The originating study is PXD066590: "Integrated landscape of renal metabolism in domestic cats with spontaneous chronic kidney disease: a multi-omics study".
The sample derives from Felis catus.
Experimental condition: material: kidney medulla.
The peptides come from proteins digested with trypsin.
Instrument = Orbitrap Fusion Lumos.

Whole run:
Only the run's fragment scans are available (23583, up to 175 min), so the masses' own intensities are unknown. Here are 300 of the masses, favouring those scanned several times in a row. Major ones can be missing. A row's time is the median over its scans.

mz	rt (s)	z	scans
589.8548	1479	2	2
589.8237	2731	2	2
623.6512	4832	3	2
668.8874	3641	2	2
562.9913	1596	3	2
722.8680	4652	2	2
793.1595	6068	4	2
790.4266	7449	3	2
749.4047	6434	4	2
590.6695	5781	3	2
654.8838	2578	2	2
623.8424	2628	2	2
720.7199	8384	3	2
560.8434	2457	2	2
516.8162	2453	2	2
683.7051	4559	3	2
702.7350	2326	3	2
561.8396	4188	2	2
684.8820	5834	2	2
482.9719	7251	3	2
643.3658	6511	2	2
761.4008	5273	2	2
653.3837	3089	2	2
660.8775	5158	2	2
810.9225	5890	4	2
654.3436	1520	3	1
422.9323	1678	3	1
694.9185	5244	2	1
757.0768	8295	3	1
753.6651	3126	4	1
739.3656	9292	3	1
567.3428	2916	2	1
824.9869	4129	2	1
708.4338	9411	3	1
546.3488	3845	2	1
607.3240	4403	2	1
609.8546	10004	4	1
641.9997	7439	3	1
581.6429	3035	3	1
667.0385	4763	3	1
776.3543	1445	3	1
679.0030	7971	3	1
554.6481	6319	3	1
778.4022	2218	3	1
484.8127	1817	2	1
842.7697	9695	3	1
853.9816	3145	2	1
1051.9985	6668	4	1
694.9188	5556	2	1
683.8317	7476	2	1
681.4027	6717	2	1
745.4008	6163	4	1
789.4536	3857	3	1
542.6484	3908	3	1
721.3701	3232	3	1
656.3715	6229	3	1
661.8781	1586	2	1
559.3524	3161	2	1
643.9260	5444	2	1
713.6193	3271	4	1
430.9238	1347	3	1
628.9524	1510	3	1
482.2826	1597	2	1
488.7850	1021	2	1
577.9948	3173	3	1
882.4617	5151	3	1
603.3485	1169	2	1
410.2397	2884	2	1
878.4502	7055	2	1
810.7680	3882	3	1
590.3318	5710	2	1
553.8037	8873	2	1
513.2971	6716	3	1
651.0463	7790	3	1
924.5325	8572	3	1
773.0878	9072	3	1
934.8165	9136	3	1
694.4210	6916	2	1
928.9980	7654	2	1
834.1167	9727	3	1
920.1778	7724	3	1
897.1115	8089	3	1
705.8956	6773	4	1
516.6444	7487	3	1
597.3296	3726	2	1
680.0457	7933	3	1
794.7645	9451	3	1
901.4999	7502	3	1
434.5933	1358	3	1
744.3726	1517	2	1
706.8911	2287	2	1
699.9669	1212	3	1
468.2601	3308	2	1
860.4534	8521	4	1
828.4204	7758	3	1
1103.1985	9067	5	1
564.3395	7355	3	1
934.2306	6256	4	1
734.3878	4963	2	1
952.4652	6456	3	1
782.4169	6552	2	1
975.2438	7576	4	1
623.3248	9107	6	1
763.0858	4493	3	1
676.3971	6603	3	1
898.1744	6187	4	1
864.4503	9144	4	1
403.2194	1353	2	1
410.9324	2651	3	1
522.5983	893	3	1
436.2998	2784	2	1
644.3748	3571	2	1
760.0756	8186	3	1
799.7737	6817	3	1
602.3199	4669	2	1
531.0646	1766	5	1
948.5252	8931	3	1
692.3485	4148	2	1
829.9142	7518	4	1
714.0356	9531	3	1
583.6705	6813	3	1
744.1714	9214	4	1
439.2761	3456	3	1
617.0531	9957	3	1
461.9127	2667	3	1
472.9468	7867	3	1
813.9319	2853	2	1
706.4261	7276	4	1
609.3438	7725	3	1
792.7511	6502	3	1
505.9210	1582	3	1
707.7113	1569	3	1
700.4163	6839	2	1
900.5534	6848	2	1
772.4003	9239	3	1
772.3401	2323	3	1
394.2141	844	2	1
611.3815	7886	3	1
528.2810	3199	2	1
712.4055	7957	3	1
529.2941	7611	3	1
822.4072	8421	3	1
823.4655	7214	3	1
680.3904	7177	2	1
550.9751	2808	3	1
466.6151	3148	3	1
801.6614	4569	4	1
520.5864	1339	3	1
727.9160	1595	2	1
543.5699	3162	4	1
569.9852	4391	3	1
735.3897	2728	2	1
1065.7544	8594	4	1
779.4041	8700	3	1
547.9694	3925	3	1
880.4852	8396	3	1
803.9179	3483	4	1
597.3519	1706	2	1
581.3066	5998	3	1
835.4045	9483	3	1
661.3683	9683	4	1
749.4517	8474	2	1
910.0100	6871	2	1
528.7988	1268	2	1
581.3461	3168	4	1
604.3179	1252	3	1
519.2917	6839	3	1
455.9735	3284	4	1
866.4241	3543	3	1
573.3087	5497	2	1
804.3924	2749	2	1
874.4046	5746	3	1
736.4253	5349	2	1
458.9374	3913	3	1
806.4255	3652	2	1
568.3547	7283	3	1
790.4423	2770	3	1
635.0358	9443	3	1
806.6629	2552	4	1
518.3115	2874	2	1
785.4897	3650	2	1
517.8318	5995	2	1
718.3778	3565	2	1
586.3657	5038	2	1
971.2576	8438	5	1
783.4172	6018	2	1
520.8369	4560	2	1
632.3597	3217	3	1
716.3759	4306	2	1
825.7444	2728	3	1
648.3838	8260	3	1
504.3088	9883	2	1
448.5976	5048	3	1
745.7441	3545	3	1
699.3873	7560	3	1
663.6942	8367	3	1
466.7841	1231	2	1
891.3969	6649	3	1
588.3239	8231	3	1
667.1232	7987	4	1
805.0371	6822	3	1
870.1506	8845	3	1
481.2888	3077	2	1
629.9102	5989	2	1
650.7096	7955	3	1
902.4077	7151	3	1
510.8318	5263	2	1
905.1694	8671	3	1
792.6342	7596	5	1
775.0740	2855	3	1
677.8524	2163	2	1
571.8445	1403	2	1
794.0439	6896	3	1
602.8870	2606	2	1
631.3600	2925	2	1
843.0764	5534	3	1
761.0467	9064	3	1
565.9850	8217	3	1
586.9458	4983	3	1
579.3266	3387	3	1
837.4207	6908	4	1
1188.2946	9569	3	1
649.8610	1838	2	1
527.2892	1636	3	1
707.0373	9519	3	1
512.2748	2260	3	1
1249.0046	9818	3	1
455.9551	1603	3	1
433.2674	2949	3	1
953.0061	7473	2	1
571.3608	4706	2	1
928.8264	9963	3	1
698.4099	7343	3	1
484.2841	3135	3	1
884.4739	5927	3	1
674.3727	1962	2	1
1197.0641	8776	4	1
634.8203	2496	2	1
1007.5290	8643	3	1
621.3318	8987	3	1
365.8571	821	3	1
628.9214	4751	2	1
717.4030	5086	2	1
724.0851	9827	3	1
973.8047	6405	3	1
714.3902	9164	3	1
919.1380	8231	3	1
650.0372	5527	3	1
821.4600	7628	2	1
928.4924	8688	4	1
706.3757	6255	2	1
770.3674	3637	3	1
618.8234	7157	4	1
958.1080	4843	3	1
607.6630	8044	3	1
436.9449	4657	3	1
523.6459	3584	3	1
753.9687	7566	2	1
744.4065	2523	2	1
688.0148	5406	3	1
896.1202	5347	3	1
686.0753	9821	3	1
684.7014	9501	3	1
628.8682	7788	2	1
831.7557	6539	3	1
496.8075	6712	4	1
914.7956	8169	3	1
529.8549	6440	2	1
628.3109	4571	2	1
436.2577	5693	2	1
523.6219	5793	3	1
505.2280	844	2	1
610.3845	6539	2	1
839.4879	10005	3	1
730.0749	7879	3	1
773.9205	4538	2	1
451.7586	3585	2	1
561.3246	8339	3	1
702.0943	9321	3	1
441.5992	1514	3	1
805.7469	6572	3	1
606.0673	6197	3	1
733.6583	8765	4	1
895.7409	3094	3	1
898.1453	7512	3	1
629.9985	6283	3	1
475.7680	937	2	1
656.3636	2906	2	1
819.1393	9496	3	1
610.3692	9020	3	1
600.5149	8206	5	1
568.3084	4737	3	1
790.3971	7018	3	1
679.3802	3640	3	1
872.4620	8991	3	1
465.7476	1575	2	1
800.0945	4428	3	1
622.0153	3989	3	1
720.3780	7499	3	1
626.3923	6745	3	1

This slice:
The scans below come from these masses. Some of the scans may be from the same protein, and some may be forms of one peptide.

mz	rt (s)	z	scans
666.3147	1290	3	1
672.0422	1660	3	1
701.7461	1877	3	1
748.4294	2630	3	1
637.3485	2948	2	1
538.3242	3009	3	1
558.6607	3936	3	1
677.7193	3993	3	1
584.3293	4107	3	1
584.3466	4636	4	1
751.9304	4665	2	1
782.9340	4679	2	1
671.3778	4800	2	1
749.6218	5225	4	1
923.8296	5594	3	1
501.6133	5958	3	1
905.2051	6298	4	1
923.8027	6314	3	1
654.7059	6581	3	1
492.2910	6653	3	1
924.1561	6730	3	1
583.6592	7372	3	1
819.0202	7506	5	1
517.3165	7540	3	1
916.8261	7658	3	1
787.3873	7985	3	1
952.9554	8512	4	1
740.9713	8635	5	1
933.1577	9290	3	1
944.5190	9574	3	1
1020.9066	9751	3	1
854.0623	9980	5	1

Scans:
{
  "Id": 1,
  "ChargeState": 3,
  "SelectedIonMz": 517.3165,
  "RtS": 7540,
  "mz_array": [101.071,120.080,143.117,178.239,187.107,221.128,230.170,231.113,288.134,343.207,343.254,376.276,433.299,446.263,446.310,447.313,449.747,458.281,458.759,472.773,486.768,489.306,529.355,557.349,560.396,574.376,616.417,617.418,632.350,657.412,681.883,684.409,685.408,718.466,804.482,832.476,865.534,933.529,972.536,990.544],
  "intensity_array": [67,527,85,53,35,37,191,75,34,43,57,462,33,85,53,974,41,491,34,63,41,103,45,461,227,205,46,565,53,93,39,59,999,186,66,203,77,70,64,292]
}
Assigned peaks:
imm Q 101.071
imm F 120.080
tag ion 230.170
b1 343.254
y1 376.276
y2 447.313
b2 458.281
a3 529.355
b3 557.349
y3 560.396
y4 617.418
a4 657.412
b4 685.408
y5 718.466
a5 804.482
b5 832.476
y6 865.534
b6 933.529
b7-H2O 972.536
b7 990.544
Best hit: [+229.1629]-LDVQFTGLAK[+229.1629] 99%

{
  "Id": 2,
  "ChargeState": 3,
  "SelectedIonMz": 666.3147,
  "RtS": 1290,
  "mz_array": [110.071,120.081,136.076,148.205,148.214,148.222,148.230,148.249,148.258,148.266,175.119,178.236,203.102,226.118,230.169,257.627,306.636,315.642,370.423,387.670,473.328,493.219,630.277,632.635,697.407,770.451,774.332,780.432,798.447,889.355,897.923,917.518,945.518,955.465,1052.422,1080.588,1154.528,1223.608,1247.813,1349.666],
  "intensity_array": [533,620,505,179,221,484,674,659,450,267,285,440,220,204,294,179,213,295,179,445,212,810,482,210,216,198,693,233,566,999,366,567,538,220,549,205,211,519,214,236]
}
Assigned peaks:
imm H 110.071
imm F 120.081
imm Y 136.076
y1 175.119
b2 203.102
int(PQ) 226.118
y5-H2O^2 306.636
y5^2 315.642
y7^2 387.670
y4 493.219
y5 630.277
y16^3 632.635
a7 770.451
y7 774.332
b7-H2O 780.432
b7 798.447
y8 889.355
y15^2 897.923
a8 917.518
b8 945.518
y9 1052.422
b10 1223.608
Best hit: TTIRPQTFYDGSHSC[+57.0215]AR 99%

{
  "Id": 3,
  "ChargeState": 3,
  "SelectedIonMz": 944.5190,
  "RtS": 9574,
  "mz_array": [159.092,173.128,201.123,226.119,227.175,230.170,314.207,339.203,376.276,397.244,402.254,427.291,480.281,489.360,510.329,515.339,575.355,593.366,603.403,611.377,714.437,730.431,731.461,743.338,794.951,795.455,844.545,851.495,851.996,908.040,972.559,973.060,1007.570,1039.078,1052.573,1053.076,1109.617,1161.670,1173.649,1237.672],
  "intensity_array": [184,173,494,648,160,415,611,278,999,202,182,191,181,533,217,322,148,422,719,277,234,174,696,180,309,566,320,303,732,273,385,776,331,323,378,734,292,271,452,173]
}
Assigned peaks:
imm W 159.092
a2 173.128
b2 201.123
tag ion 230.170
b3 314.207
int(IPQ) 339.203
y1 376.276
b4 427.291
y2 489.360
b5-H2O 510.329
y3 603.403
b6-H2O 611.377
y4-NH3 714.437
y4 731.461
y5 844.545
y8 1161.670
Best hit: SLLLTTIPQIGSMEWSETLQNLK[+229.1629] 90%

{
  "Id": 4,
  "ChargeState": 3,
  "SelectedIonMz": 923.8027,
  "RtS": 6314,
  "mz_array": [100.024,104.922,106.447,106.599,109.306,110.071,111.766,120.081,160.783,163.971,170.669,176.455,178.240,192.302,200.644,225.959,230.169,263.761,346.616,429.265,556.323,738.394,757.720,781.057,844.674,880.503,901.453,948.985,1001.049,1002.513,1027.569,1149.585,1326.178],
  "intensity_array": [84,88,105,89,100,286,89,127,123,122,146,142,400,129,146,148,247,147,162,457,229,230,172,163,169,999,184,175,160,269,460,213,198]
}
Assigned peaks:
imm H 110.071
imm F 120.081
tag ion 230.169
b2 429.265
y6 556.323
b5 738.394
y23^3 781.057
y9 880.503
b6 901.453
b7 1002.513
y10 1027.569
b8 1149.585
Best hit: [+229.1629]-AQPPDYTFPSGSGAHFPQVPGGAVR 90%

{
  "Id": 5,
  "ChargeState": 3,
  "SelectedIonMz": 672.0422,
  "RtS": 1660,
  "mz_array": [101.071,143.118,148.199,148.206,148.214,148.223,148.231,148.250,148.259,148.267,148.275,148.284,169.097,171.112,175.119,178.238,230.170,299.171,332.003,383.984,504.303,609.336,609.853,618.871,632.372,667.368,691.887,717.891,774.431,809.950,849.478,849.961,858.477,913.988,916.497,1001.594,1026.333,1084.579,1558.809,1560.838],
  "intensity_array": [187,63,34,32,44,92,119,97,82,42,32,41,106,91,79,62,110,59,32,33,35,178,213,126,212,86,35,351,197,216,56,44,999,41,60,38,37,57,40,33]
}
Assigned peaks:
imm Q 101.071
a2 143.118
int(PA) 169.097
b2 171.112
y1 175.119
tag ion 230.170
b3 299.171
y9^2 609.853
y6 632.372
y10^2 667.368
y11^2 717.891
y12^2 774.431
y13^2 809.950
y14-H2O^2 849.478
y14-NH3^2 849.961
y14^2 858.477
y15-NH3^2 913.988
Best hit: VAQPAITDNK[+229.1629]DGTVTVR 99%

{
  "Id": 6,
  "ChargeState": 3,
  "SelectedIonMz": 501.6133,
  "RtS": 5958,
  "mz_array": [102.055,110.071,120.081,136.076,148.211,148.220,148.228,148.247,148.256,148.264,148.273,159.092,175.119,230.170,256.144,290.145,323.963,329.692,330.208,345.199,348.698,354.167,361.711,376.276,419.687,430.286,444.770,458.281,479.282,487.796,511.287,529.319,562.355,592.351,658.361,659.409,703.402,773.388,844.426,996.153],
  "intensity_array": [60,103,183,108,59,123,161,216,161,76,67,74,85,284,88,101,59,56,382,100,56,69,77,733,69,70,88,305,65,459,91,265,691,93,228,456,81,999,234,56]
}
Assigned peaks:
imm E 102.055
imm W 159.092
tag ion 230.170
y3^2 330.208
b1 345.199
y1 376.276
a2 430.286
b2 458.281
b3 529.319
y2 562.355
b4 658.361
y3 659.409
b5 773.388
b6 844.426
Best hit: [+229.1629]-DLAEDAPWK[+229.1629] 99%

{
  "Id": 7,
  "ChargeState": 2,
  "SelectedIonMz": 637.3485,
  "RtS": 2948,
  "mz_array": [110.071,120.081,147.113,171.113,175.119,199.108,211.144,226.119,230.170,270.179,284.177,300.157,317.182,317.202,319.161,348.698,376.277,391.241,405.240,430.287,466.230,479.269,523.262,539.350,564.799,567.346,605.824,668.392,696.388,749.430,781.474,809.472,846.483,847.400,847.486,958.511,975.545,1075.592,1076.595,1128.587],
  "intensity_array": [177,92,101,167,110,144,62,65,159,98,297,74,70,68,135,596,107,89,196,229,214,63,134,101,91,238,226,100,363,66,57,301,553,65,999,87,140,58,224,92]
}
Assigned peaks:
imm F 120.081
a2 171.113
y1 175.119
b2 199.108
b3 300.157
y5 523.262
y7 749.430
y8 846.483
y10 1075.592
Best hit: TPTQPLLGSGFR 99%

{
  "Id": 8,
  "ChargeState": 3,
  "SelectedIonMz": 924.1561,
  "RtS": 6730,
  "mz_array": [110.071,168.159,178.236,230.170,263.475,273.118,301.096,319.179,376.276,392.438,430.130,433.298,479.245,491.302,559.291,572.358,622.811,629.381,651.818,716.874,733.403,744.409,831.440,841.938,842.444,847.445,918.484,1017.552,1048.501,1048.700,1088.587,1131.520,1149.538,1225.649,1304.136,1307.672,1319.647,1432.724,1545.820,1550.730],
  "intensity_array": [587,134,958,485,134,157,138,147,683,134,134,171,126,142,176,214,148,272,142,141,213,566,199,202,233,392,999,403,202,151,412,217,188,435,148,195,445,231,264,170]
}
Assigned peaks:
imm H 110.071
tag ion 230.170
y1 376.276
y2 491.302
b3 572.358
b4 629.381
y4 733.403
b5 744.409
b6 831.440
b14^2 841.938
b14^2 iso1 842.444
y5 847.445
y6 918.484
y7 1017.552
b8 1048.501
y8 1088.587
b9-H2O 1131.520
b9 1149.538
y9 1225.649
b11 1319.647
b12 1432.724
b13 1545.820
Best hit: [+229.1629]-QTIGN[+0.9840]SC[+57.0215]GTIGLIHAVANNQDK[+229.1629] 99%

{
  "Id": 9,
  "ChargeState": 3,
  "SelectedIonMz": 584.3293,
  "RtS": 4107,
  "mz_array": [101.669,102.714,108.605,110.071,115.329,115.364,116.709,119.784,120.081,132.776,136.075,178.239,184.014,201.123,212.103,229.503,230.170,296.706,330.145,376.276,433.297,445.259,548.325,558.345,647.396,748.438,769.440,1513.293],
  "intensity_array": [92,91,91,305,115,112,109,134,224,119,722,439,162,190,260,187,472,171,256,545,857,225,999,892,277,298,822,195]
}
Assigned peaks:
imm Y 136.075
int(SL) 201.123
int(PN) 212.103
tag ion 230.170
y1 376.276
y2 433.297
b3 445.259
y3 548.325
b4 558.345
y4 647.396
y5 748.438
b6 769.440
Best hit: [+229.1629]-AGSLPNYATVN[+0.9840]GK[+229.1629] 99%

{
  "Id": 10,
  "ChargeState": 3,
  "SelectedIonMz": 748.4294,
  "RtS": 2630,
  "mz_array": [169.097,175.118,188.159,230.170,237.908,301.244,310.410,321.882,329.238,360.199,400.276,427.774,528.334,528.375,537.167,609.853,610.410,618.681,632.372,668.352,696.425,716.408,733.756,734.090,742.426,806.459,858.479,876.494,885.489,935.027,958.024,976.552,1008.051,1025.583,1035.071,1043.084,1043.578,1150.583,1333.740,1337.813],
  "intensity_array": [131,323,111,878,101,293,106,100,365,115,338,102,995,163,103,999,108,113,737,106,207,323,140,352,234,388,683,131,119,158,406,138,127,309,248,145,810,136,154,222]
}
Relative to scan 5, this peptide measures about 229.16 Da heavier. Shared peaks include that scan's y1, y6, y9^2 and y14^2. Moved by the same mass: scan 5's b2 to 400.276, b3 to 528.334.
Assigned peaks:
int(PA) 169.097
y1 175.118
tag ion 230.170
a1 301.244
b1 329.238
b2 400.276
b3 528.334
y9^2 609.853
y6 632.372
b5 696.425
p-H2O^3 742.426
b11^2 806.459
y14^2 858.479
b13-H2O^2 876.494
b13^2 885.489
b14^2 935.027
y16^2 958.024
b15-H2O^2 976.552
b8 1025.583
Best hit: [+229.1629]-VAQPAITDNK[+229.1629]DGTVTVR 99%

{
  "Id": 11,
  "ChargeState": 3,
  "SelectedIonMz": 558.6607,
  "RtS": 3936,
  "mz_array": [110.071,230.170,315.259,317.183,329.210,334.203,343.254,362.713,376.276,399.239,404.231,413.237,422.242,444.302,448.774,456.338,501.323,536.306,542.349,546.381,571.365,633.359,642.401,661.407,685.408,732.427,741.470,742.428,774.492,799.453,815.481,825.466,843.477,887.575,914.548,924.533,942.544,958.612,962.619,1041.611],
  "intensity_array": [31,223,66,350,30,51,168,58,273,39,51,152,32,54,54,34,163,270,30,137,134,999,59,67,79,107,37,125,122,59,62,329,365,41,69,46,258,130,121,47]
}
Assigned peaks:
tag ion 230.170
a1 315.259
y3^2 317.183
b1 343.254
y1 376.276
b2 444.302
b3 501.323
y2 536.306
y3 633.359
b5 685.408
y4 732.427
b6 742.428
a7 815.481
b7-H2O 825.466
b7 843.477
a8 914.548
b8-H2O 924.533
b8 942.544
b9 1041.611
Best hit: [+229.1629]-ITGPSGTVVPC[+57.0215]K[+229.1629] 99%

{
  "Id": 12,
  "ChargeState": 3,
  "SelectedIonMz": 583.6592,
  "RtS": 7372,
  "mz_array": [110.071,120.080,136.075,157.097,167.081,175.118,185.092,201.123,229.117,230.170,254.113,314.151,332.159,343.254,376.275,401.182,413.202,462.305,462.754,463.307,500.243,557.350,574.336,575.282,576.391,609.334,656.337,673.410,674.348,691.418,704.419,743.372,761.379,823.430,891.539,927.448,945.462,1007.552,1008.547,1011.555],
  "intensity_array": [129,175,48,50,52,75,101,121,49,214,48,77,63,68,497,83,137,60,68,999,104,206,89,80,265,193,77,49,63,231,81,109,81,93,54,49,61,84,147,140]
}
Assigned peaks:
imm F 120.080
a2 157.097
b2-H2O 167.081
b2 185.092
int(SL) 201.123
int(LD) 229.117
tag ion 230.170
b3-H2O 314.151
b3 332.159
y1 376.275
b4-H2O 401.182
int(PSLD) 413.202
y2 463.307
b6 575.282
y3 576.391
b7-H2O 656.337
y4-H2O 673.410
b7 674.348
y4 691.418
b8-H2O 743.372
b8 761.379
y6 891.539
b10-H2O 927.448
b10 945.462
Best hit: SPFSVGVSPSLDLSK[+229.1629] 99%

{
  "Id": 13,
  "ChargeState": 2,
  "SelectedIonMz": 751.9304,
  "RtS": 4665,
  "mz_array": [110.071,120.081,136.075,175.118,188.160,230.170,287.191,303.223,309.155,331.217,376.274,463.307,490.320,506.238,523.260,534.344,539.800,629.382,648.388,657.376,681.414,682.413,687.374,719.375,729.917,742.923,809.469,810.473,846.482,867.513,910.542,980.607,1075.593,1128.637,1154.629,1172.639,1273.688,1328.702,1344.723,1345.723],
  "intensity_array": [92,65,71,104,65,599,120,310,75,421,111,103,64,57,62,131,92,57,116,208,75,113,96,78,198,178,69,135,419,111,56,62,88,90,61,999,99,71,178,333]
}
Relative to scan 7, the neutral mass is about 229.16 Da heavier. Recurring here: scan 7's y1, y5, y8 and y10.
Assigned peaks:
imm F 120.081
y1 175.118
tag ion 230.170
a1 303.223
b1 331.217
y5-NH3 506.238
y5 523.260
a4 629.382
b4 657.376
p-H2O^2 742.923
y8 846.482
b6 867.513
y10 1075.593
y11-H2O 1154.629
y11 1172.639
Best hit: [+229.1629]-TPTQPLLGSGFR 99%

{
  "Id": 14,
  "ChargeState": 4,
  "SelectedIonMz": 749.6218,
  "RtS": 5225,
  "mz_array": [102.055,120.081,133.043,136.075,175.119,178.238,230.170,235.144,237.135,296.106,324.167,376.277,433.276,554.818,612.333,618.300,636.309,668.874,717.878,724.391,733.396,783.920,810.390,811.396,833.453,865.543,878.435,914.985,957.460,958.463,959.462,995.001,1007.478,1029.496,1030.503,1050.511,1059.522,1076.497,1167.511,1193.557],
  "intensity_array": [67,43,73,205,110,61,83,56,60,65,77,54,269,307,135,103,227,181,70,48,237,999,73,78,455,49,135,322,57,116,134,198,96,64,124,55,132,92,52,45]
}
Assigned peaks:
imm E 102.055
imm C(cam) 133.043
imm Y 136.075
y1 175.119
tag ion 230.170
b2 237.135
b3 324.167
y5^2 433.276
y7^2 554.818
y8^2 612.333
b7-H2O 618.300
b7 636.309
y9^2 668.874
y10-H2O^2 724.391
y10^2 733.396
y11^2 783.920
y12^2 833.453
y5 865.543
b9 878.435
y13^2 914.985
y14^2 995.001
b10 1007.478
y15-H2O^2 1050.511
y15^2 1059.522
b11 1167.511
Best hit: VHSPSGALEEC[+57.0215]YVTEIDQDK[+229.1629]YAVR 99%

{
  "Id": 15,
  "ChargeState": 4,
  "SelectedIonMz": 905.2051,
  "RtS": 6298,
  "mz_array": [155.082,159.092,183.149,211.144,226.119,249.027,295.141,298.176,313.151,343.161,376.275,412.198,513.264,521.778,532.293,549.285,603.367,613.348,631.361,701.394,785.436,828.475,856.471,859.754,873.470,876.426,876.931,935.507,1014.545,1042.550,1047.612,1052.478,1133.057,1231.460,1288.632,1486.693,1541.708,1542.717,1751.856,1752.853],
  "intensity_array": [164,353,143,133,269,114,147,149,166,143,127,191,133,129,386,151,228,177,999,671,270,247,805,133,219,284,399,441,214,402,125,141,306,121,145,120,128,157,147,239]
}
Assigned peaks:
int(PG) 155.082
imm W 159.092
int(PL-CO) 183.149
int(PL) 211.144
int(QP) 226.119
int(SQP-H2O) 295.141
int(SPL) 298.176
int(SQP) 313.151
int(PGAW) 412.198
int(PLSSQ) 513.264
b3 532.293
a4 603.367
b4-H2O 613.348
b4 631.361
y6 701.394
b6 785.436
a7 828.475
b7 856.471
y16^2 876.426
y16^2 iso1 876.931
y8 935.507
b8 1042.550
y25^2 1288.632
y14 1541.708
y14 iso1 1542.717
y16 1751.856
y16 iso1 1752.853
Best hit: [+229.1629]-SQSVPGAWPGASPLSSQPLSGSSC[+57.0215]QPHPLTQSR 90%

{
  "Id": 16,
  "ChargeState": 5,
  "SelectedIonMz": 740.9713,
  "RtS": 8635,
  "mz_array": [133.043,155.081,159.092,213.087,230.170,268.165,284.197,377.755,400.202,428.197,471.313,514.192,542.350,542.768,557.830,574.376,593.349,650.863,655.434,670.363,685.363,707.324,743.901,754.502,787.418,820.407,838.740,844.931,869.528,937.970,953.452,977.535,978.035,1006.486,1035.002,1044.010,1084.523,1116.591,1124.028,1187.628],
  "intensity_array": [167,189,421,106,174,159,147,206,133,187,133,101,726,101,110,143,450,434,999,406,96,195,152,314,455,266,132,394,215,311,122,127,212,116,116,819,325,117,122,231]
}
Assigned peaks:
imm C(cam) 133.043
int(PG) 155.081
imm W 159.092
int(PD) 213.087
tag ion 230.170
int(PGL) 268.165
int(ALV) 284.197
int(PGLC[+57.0215]) 428.197
b3 471.313
int(PDWD) 514.192
b4 542.350
y8^2 557.830
y9^2 593.349
y10^2 650.863
b5 655.434
y6 670.363
y11^2 743.901
b6 754.502
y12^2 787.418
y20^3 838.740
y13^2 844.931
b7 869.528
y14^2 937.970
y16-H2O^2 1035.002
y16^2 1044.010
b9 1116.591
y17^2 1124.028
b10 1187.628
Best hit: [+229.1629]-ALGALVDSC[+57.0215]APGLC[+57.0215]PDWDSWDASK[+229.1629]PVNNAR 99%

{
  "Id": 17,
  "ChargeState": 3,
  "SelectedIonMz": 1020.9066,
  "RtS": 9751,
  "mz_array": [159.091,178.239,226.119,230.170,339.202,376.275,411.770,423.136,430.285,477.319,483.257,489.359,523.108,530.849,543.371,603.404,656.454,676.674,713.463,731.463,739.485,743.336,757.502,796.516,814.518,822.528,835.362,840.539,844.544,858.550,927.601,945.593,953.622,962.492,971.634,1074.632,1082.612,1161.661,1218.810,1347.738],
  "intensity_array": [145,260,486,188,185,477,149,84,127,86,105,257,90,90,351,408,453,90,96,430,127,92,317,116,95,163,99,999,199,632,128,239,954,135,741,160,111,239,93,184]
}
Relative to scan 3, this peptide measures about 229.16 Da heavier. The peaks in common include scan 3's y1, y2, y3, y4, y5 and y8. Moved by the same mass: that scan's b2 to 430.285, b3 to 543.371, b4 to 656.454.
Assigned peaks:
imm W 159.091
int(PQ) 226.119
tag ion 230.170
int(IPQ) 339.202
y1 376.275
b2 430.285
int(PQIGS) 483.257
y2 489.359
b3 543.371
y3 603.404
b4 656.454
y4 731.463
b5-H2O 739.485
b5 757.502
b6-H2O 840.539
y5 844.544
b6 858.550
y6 945.593
b7-H2O 953.622
b7 971.634
y7 1074.632
y8 1161.661
y9 1347.738
Best hit: [+229.1629]-SLLLTTIPQIGSMEWSETLQNLK[+229.1629] 99%

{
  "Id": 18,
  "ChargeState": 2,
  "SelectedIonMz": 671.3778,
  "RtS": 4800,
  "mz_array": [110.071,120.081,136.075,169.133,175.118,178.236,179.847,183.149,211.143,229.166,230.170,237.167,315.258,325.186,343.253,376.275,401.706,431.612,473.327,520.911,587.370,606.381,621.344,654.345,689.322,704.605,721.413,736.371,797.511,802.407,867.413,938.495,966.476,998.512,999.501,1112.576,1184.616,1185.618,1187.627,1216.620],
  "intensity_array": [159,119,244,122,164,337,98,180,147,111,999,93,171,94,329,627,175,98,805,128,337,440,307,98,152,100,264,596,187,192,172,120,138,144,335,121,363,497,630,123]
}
Assigned peaks: none made
Best hit: no confident match

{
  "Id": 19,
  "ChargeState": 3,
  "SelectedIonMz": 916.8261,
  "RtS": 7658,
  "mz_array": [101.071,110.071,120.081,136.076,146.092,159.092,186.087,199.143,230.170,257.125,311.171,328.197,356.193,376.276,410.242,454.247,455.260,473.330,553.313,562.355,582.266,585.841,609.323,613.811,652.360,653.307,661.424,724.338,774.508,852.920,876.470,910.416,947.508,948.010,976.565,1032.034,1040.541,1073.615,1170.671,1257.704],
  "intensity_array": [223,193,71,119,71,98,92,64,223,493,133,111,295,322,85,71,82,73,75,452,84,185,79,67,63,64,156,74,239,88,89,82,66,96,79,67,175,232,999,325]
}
Assigned peaks:
a2 101.071
imm H 110.071
imm W 159.092
int(GQ) 186.087
int(VV) 199.143
tag ion 230.170
b3 257.125
a4 328.197
b4 356.193
y1 376.276
b5 455.260
y2 562.355
y8^2 585.841
int(PPSDLV) 609.323
y3 661.424
y4 774.508
y15^2 876.470
y17^2 947.508
y17^2 iso1 948.010
y6 976.565
y18-NH3^2 1032.034
y18^2 1040.541
y7 1073.615
y8 1170.671
y9 1257.704
Best hit: AGQVVTIWAAGAGATHSPPSDLVWK[+229.1629] 99%

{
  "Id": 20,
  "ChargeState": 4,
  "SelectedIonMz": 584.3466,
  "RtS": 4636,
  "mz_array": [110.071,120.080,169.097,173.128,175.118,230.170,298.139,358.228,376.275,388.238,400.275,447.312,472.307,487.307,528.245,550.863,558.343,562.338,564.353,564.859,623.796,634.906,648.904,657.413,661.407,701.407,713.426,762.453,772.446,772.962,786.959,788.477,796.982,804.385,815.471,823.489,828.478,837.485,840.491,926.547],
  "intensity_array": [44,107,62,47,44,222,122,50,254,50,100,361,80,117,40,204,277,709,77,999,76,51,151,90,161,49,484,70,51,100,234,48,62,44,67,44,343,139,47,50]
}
Assigned peaks:
imm F 120.080
int(PA) 169.097
tag ion 230.170
int(PAE) 298.139
y1 376.275
b2 388.238
y2 447.312
int(NK[+229.1629]) 472.307
b3 487.307
b4 558.343
y3 562.338
b7^2 564.859
b9^2 648.904
b5 657.413
y4 661.407
b10^2 713.426
y5 762.453
b11^2 786.959
b12-H2O^2 828.478
b12^2 837.485
Best hit: [+229.1629]-TGVAVNK[+229.1629]PAEFTVDAK[+229.1629] 99%

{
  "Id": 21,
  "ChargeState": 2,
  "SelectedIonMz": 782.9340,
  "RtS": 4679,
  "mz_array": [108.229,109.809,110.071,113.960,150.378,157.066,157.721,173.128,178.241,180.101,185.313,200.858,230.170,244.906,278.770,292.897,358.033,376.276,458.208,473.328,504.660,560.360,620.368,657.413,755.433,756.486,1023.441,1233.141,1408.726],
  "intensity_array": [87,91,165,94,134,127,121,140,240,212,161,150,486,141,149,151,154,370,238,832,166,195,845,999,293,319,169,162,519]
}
Assigned peaks: none made
Best hit: unknown

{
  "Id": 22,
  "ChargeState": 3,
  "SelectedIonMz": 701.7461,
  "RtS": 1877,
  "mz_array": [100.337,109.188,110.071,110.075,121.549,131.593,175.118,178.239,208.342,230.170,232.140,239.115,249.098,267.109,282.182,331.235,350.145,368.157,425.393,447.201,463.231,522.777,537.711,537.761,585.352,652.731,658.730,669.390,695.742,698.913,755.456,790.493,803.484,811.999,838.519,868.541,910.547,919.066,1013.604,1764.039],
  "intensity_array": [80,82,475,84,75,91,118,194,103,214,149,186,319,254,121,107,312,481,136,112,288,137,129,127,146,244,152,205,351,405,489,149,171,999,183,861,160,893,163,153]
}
Assigned peaks:
imm H 110.071
y1 175.118
tag ion 230.170
y2 232.140
a2 239.115
b2-H2O 249.098
b2 267.109
b3-H2O 350.145
b3 368.157
b4-H2O 463.231
y8^2 585.352
y15^3 658.730
p-H2O^3 695.742
y10^2 698.913
y11^2 755.456
y12-NH3^2 803.484
y12^2 811.999
y13^2 868.541
y14-NH3^2 910.547
y14^2 919.066
Best hit: [+42.0106]-SHTILLVQPTK[+229.1629]RPEGR 99%

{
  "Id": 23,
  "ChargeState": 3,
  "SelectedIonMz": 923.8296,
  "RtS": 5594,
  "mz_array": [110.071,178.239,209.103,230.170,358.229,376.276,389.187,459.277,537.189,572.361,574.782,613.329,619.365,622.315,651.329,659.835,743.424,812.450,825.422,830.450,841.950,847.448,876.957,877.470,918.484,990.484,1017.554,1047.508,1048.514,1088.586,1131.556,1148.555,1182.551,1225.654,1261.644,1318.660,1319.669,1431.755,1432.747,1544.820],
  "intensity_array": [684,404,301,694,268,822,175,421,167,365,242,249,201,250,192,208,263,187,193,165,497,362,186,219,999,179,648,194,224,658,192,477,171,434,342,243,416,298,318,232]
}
Relative to scan 8, the neutral mass is about 0.98 Da lighter. Shared peaks include that scan's b3, y1, y5, y6, y7, y8 and y9. Moved by the same mass: scan 8's b5 to 743.424, b6 to 830.450, b8 to 1047.508, b9 to 1148.555, b11 to 1318.660.
Assigned peaks:
imm H 110.071
int(HA) 209.103
tag ion 230.170
b1 358.229
y1 376.276
b2 459.277
b3 572.361
y9^2 613.329
y3 619.365
b5 743.424
b6-H2O 812.450
b6 830.450
y5 847.448
b15^2 876.957
y6 918.484
b7 990.484
y7 1017.554
b8 1047.508
b8 iso1 1048.514
y8 1088.586
b9 1148.555
y9 1225.654
b10 1261.644
b11 1318.660
b12 1431.755
b12 iso1 1432.747
b13 1544.820
Best hit: [+229.1629]-QTIGNSC[+57.0215]GTIGLIHAVANNQDK[+229.1629] 99%

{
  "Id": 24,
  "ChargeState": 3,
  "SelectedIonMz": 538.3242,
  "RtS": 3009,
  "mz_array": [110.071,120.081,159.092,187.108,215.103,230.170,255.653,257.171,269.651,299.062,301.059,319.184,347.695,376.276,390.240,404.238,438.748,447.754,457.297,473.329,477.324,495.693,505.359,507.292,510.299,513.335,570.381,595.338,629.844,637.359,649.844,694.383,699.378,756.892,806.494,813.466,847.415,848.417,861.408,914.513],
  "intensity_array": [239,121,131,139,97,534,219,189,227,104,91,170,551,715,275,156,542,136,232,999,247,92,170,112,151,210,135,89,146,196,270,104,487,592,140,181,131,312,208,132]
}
Assigned peaks:
imm H 110.071
imm F 120.081
tag ion 230.170
b3^2 269.651
b4^2 319.184
b5^2 347.695
y1 376.276
b6^2 404.238
b7-H2O^2 438.748
b7^2 447.754
y2 473.329
a3 510.299
b4 637.359
b5 694.383
y5 806.494
Best hit: [+229.1629]-NGHVGISFVPK[+229.1629] 99%

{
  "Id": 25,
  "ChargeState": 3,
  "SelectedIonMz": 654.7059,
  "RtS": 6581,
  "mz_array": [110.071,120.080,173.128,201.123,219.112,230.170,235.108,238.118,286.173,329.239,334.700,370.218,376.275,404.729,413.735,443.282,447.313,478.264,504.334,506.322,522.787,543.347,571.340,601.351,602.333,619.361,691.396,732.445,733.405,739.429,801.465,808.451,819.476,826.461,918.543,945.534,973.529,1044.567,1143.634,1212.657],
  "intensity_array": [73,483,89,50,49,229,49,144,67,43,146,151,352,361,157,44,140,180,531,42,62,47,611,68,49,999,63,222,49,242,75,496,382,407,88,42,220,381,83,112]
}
Assigned peaks:
imm F 120.080
int(SL-CO) 173.128
int(SL) 201.123
int(FA) 219.112
tag ion 230.170
int(SF) 235.108
b1 329.239
y1 376.275
b2 443.282
y2 447.313
y3 504.334
a3 543.347
b3 571.340
y4-H2O 601.351
y4-NH3 602.333
y4 619.361
y5 732.445
b5 739.429
y6-H2O 801.465
b6-H2O 808.451
y6 819.476
b6 826.461
y7 918.543
a7 945.534
b7 973.529
b8 1044.567
b9 1143.634
b10-H2O 1212.657
Best hit: [+229.1629]-VNQPASFAVSLN[+0.9840]GAK[+229.1629] 99%

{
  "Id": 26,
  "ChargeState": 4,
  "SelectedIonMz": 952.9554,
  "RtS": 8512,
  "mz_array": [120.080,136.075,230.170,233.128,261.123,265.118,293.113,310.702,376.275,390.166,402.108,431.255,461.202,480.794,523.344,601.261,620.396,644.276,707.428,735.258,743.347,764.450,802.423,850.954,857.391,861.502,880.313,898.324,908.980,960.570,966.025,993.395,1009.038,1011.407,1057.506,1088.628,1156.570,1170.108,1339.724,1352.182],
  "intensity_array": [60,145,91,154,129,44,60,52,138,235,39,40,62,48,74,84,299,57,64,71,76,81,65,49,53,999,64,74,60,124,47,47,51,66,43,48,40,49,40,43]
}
Assigned peaks:
imm F 120.080
imm Y 136.075
tag ion 230.170
int(PY-CO) 233.128
int(PY) 261.123
int(TY) 265.118
int(EY) 293.113
y3^2 310.702
y1 376.275
int(PYE) 390.166
b4-H2O 402.108
y6^2 431.255
int(PYEA) 461.202
y2 523.344
y3 620.396
y4 707.428
b7 735.258
y5 764.450
y13^2 802.423
y6 861.502
b8-H2O 880.313
b8 898.324
y15^2 908.980
y7 960.570
b9-H2O 993.395
y17^2 1009.038
b9 1011.407
y8 1088.628
y11 1339.724
Best hit: DGSC[+57.0215]SVEYIPYEAGTYSLNVTYGGHQVPGSPFK[+229.1629] 90%

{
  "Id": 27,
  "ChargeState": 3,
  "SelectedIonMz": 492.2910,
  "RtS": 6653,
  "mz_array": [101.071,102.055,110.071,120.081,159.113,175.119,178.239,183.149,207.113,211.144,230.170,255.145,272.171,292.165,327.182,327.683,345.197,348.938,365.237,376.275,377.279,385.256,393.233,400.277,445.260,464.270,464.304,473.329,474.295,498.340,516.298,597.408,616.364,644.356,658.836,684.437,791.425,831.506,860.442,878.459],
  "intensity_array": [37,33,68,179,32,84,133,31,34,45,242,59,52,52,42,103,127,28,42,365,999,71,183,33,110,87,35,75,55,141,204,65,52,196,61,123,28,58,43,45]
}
Assigned peaks:
imm Q 101.071
imm F 120.081
y1 175.119
tag ion 230.170
y2-NH3 255.145
y2 272.171
y3 385.256
b2 445.260
y4 498.340
b3 516.298
y5 597.408
a4 616.364
b4 644.356
y6 684.437
b5 791.425
y7 831.506
b6-H2O 860.442
b6 878.459
Best hit: [+229.1629]-NTAQFSVLLPR 99%

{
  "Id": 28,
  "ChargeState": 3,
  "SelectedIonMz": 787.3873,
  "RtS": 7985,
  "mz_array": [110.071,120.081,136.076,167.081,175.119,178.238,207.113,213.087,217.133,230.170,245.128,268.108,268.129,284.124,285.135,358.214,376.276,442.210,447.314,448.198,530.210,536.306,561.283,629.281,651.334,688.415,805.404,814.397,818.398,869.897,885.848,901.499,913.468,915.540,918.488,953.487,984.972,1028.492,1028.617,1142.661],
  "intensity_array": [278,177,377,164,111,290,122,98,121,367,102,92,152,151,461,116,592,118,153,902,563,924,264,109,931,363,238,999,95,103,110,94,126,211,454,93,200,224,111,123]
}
Assigned peaks:
imm H 110.071
imm F 120.081
imm Y 136.076
int(PF-CO) 217.133
tag ion 230.170
int(PF) 245.128
b2 285.135
int(LPF) 358.214
y1 376.276
b3 448.198
int(PSTED) 530.210
y2 536.306
b4 561.283
int(PSTEDV) 629.281
y3 651.334
b6 805.404
y4 814.397
y5 913.468
b7 918.488
y6 1028.492
Best hit: FHYLPFLPSTEDVYDC[+57.0215]K[+229.1629] 99%

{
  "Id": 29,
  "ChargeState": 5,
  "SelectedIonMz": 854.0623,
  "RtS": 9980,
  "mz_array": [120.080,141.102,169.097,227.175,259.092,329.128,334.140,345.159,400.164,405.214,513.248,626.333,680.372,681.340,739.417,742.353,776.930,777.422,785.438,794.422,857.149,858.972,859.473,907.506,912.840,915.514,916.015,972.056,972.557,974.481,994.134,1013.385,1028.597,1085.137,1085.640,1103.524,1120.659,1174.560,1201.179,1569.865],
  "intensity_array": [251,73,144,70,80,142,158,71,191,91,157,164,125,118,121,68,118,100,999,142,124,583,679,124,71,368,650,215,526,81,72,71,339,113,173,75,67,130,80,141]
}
Assigned peaks:
imm F 120.080
int(PA-CO) 141.102
int(PA) 169.097
int(LL) 227.175
int(EE) 259.092
int(PAC[+57.0215]) 329.128
b3 334.140
int(C[+57.0215]AL) 345.159
int(APAC[+57.0215]) 400.164
int(PAC[+57.0215]AL) 513.248
int(PAC[+57.0215]ALL) 626.333
y9^2 680.372
y11-NH3^2 776.930
y11^2 785.438
y12^2 858.972
y12^2 iso1 859.473
y22^3 912.840
y13^2 915.514
y13^2 iso1 916.015
y14^2 972.056
b9 974.481
y15^2 1028.597
y16^2 1085.137
y16^2 iso1 1085.640
b10 1103.524
y17^2 1120.659
b11 1174.560
y11 1569.865
Best hit: FADVLGLEEEALGSVPAPAC[+57.0215]ALLLLFPLTAQHENFRK[+229.1629] 90%

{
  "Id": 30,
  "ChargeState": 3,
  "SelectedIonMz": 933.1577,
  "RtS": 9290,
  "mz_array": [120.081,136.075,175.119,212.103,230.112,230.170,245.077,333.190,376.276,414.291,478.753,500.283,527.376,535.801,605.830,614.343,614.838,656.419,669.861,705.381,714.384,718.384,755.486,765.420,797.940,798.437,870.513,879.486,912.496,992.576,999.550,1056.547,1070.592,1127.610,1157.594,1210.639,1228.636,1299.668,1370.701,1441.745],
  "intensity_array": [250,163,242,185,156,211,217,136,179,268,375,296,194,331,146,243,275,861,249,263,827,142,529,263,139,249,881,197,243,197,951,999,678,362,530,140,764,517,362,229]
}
Assigned peaks:
imm F 120.081
y1 175.119
int(TQ-H2O) 212.103
int(TQ) 230.112
tag ion 230.170
int(DE) 245.077
y3 333.190
b2 414.291
b3 527.376
b4 656.419
b5 755.486
y7 765.420
b6 870.513
y8 912.496
b7 999.550
y10 1056.547
b8 1070.592
b9 1127.610
y11 1157.594
b10-H2O 1210.639
y12 1228.636
y13 1299.668
y14 1370.701
y15 1441.745
Best hit: [+229.1629]-AILEVDEAGTQAAAATGSFATFLSAR 99%

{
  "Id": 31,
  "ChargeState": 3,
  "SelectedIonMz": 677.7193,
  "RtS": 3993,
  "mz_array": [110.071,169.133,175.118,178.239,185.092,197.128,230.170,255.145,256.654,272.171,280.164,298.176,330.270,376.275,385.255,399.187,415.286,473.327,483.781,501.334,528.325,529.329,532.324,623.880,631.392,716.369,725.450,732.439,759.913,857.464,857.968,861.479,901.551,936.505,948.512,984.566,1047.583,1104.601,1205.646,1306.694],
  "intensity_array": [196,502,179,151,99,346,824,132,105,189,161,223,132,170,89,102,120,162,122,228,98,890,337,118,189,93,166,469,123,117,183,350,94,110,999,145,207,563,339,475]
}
Assigned peaks:
int(PV-CO) 169.133
y1 175.118
int(PV) 197.128
tag ion 230.170
y2-NH3 255.145
b3-NH3^2 256.654
y2 272.171
int(PVT-H2O) 280.164
int(PVT) 298.176
y3 385.255
int(GK[+229.1629]) 415.286
b8-H2O^2 483.781
a3 501.334
b3 529.329
y4 532.324
y5 631.392
b5 725.450
y6 732.439
y7 861.479
y8 948.512
b8 984.566
y9 1047.583
y10 1104.601
y11 1205.646
y12 1306.694
Best hit: NGK[+229.1629]PVTTGVSETVFLPR 99%

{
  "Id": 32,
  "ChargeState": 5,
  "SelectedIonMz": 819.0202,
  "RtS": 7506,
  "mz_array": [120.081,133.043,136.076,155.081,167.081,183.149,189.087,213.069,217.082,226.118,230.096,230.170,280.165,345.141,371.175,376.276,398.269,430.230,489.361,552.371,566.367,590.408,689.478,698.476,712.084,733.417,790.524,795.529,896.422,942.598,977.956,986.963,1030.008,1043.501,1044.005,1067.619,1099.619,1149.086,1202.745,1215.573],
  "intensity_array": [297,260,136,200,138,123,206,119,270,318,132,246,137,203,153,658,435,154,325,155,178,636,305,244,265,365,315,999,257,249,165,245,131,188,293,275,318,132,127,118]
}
Assigned peaks:
imm C(cam) 133.043
imm Y 136.076
a2 189.087
b2 217.082
int(PGA) 226.118
tag ion 230.170
b4 345.141
int(PLC[+57.0215]) 371.175
y1 376.276
y2 489.361
y3 590.408
y4 689.478
y5 790.524
b23^2 1215.573
Best hit: SEAGLPAEVHIQDHGDGTHTITYIPLC[+57.0215]PGAYTVTIK[+229.1629] 60%

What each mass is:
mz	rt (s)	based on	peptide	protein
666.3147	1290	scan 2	TTIRPQTFYDGSHSC[+57.0215]AR	MTAP
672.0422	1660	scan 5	VAQPAITDNK[+229.1629]DGTVTVR	FLNA
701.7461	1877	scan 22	[+42.0106]-SHTILLVQPTK[+229.1629]RPEGR	ERH
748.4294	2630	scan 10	[+229.1629]-VAQPAITDNK[+229.1629]DGTVTVR	FLNA
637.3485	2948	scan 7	TPTQPLLGSGFR	TNS1
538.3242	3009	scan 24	[+229.1629]-NGHVGISFVPK[+229.1629]	FLNA
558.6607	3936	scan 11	[+229.1629]-ITGPSGTVVPC[+57.0215]K[+229.1629]	FLNA
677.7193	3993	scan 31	NGK[+229.1629]PVTTGVSETVFLPR	Feca-DRA
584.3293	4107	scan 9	[+229.1629]-AGSLPNYATVN[+0.9840]GK[+229.1629]	TNS1
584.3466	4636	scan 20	[+229.1629]-TGVAVNK[+229.1629]PAEFTVDAK[+229.1629]	FLNA
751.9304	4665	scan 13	[+229.1629]-TPTQPLLGSGFR	TNS1
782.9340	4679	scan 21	not assigned	-
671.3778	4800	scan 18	not assigned	-
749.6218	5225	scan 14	VHSPSGALEEC[+57.0215]YVTEIDQDK[+229.1629]YAVR	FLNA
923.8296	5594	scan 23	[+229.1629]-QTIGNSC[+57.0215]GTIGLIHAVANNQDK[+229.1629]	UCHL1
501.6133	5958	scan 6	[+229.1629]-DLAEDAPWK[+229.1629]	FLNA
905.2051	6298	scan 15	[+229.1629]-SQSVPGAWPGASPLSSQPLSGSSC[+57.0215]QPHPLTQSR	TNS1
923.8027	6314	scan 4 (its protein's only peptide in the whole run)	[+229.1629]-AQPPDYTFPSGSGAHFPQVPGGAVR	Phosphatidylinositol 4-kinase type 2 (A0ABI7YXU5) (rests on one peptide)
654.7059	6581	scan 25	[+229.1629]-VNQPASFAVSLN[+0.9840]GAK[+229.1629]	FLNA
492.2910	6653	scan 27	[+229.1629]-NTAQFSVLLPR	MTAP
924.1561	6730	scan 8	[+229.1629]-QTIGN[+0.9840]SC[+57.0215]GTIGLIHAVANNQDK[+229.1629]	UCHL1
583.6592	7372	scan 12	SPFSVGVSPSLDLSK[+229.1629]	FLNA
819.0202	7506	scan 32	SEAGLPAEVHIQDHGDGTHTITYIPLC[+57.0215]PGAYTVTIK[+229.1629] (uncertain)	FLNA, if the peptide is right
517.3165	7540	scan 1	[+229.1629]-LDVQFTGLAK[+229.1629]	FLNA
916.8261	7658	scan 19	AGQVVTIWAAGAGATHSPPSDLVWK[+229.1629]	LMNA
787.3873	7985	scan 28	FHYLPFLPSTEDVYDC[+57.0215]K[+229.1629]	Feca-DRA
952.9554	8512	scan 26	DGSC[+57.0215]SVEYIPYEAGTYSLNVTYGGHQVPGSPFK[+229.1629]	FLNA
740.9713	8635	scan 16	[+229.1629]-ALGALVDSC[+57.0215]APGLC[+57.0215]PDWDSWDASK[+229.1629]PVNNAR	FLNA
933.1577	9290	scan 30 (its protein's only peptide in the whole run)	[+229.1629]-AILEVDEAGTQAAAATGSFATFLSAR	SERPINA4 (rests on one peptide)
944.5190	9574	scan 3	SLLLTTIPQIGSMEWSETLQNLK[+229.1629]	MTAP
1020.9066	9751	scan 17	[+229.1629]-SLLLTTIPQIGSMEWSETLQNLK[+229.1629]	MTAP
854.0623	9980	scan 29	FADVLGLEEEALGSVPAPAC[+57.0215]ALLLLFPLTAQHENFRK[+229.1629]	UCHL1

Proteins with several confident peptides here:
- Scans 1, 5, 6, 10, 11, 12, 14, 16, 20, 24, 25 and 26: 11 peptides of Calponin-homology (CH) domain-containing protein (FLNA, A0ABI7VSR4). These scans cover residues 34-42, 197-226, 685-700, 907-916, 959-973, 1008-1019, 1407-1439, 1815-1831, 2004-2014, 2347-2361 and 2368-2391 of its 2647 residues. Scan 32 may belong here too.
- Scans 2, 3, 17 and 27: 3 peptides of S-methyl-5'-thioadenosine phosphorylase (MTAP, A0ABI7Y5Y3). These scans cover residues 117-133 and 249-282 of its 283 residues.
- Scans 7, 9, 13 and 15: 3 peptides of Tensin 1 (TNS1, A0ABI7Y9K7). These scans cover residues 883-915, 1272-1283 and 1563-1575 of its 1901 residues.
- Scans 8, 23 and 29: 2 peptides of Ubiquitin carboxyl-terminal hydrolase (UCHL1, A0ABI7ZPN9). These scans cover residues 152-188 and 208-229 of its 347 residues.
- Scans 28 and 31: 2 peptides of MHC class II antigen alpha chain (Feca-DRA, C6ZK73). These scans cover residues 149-165 and 173-189 of its 254 residues.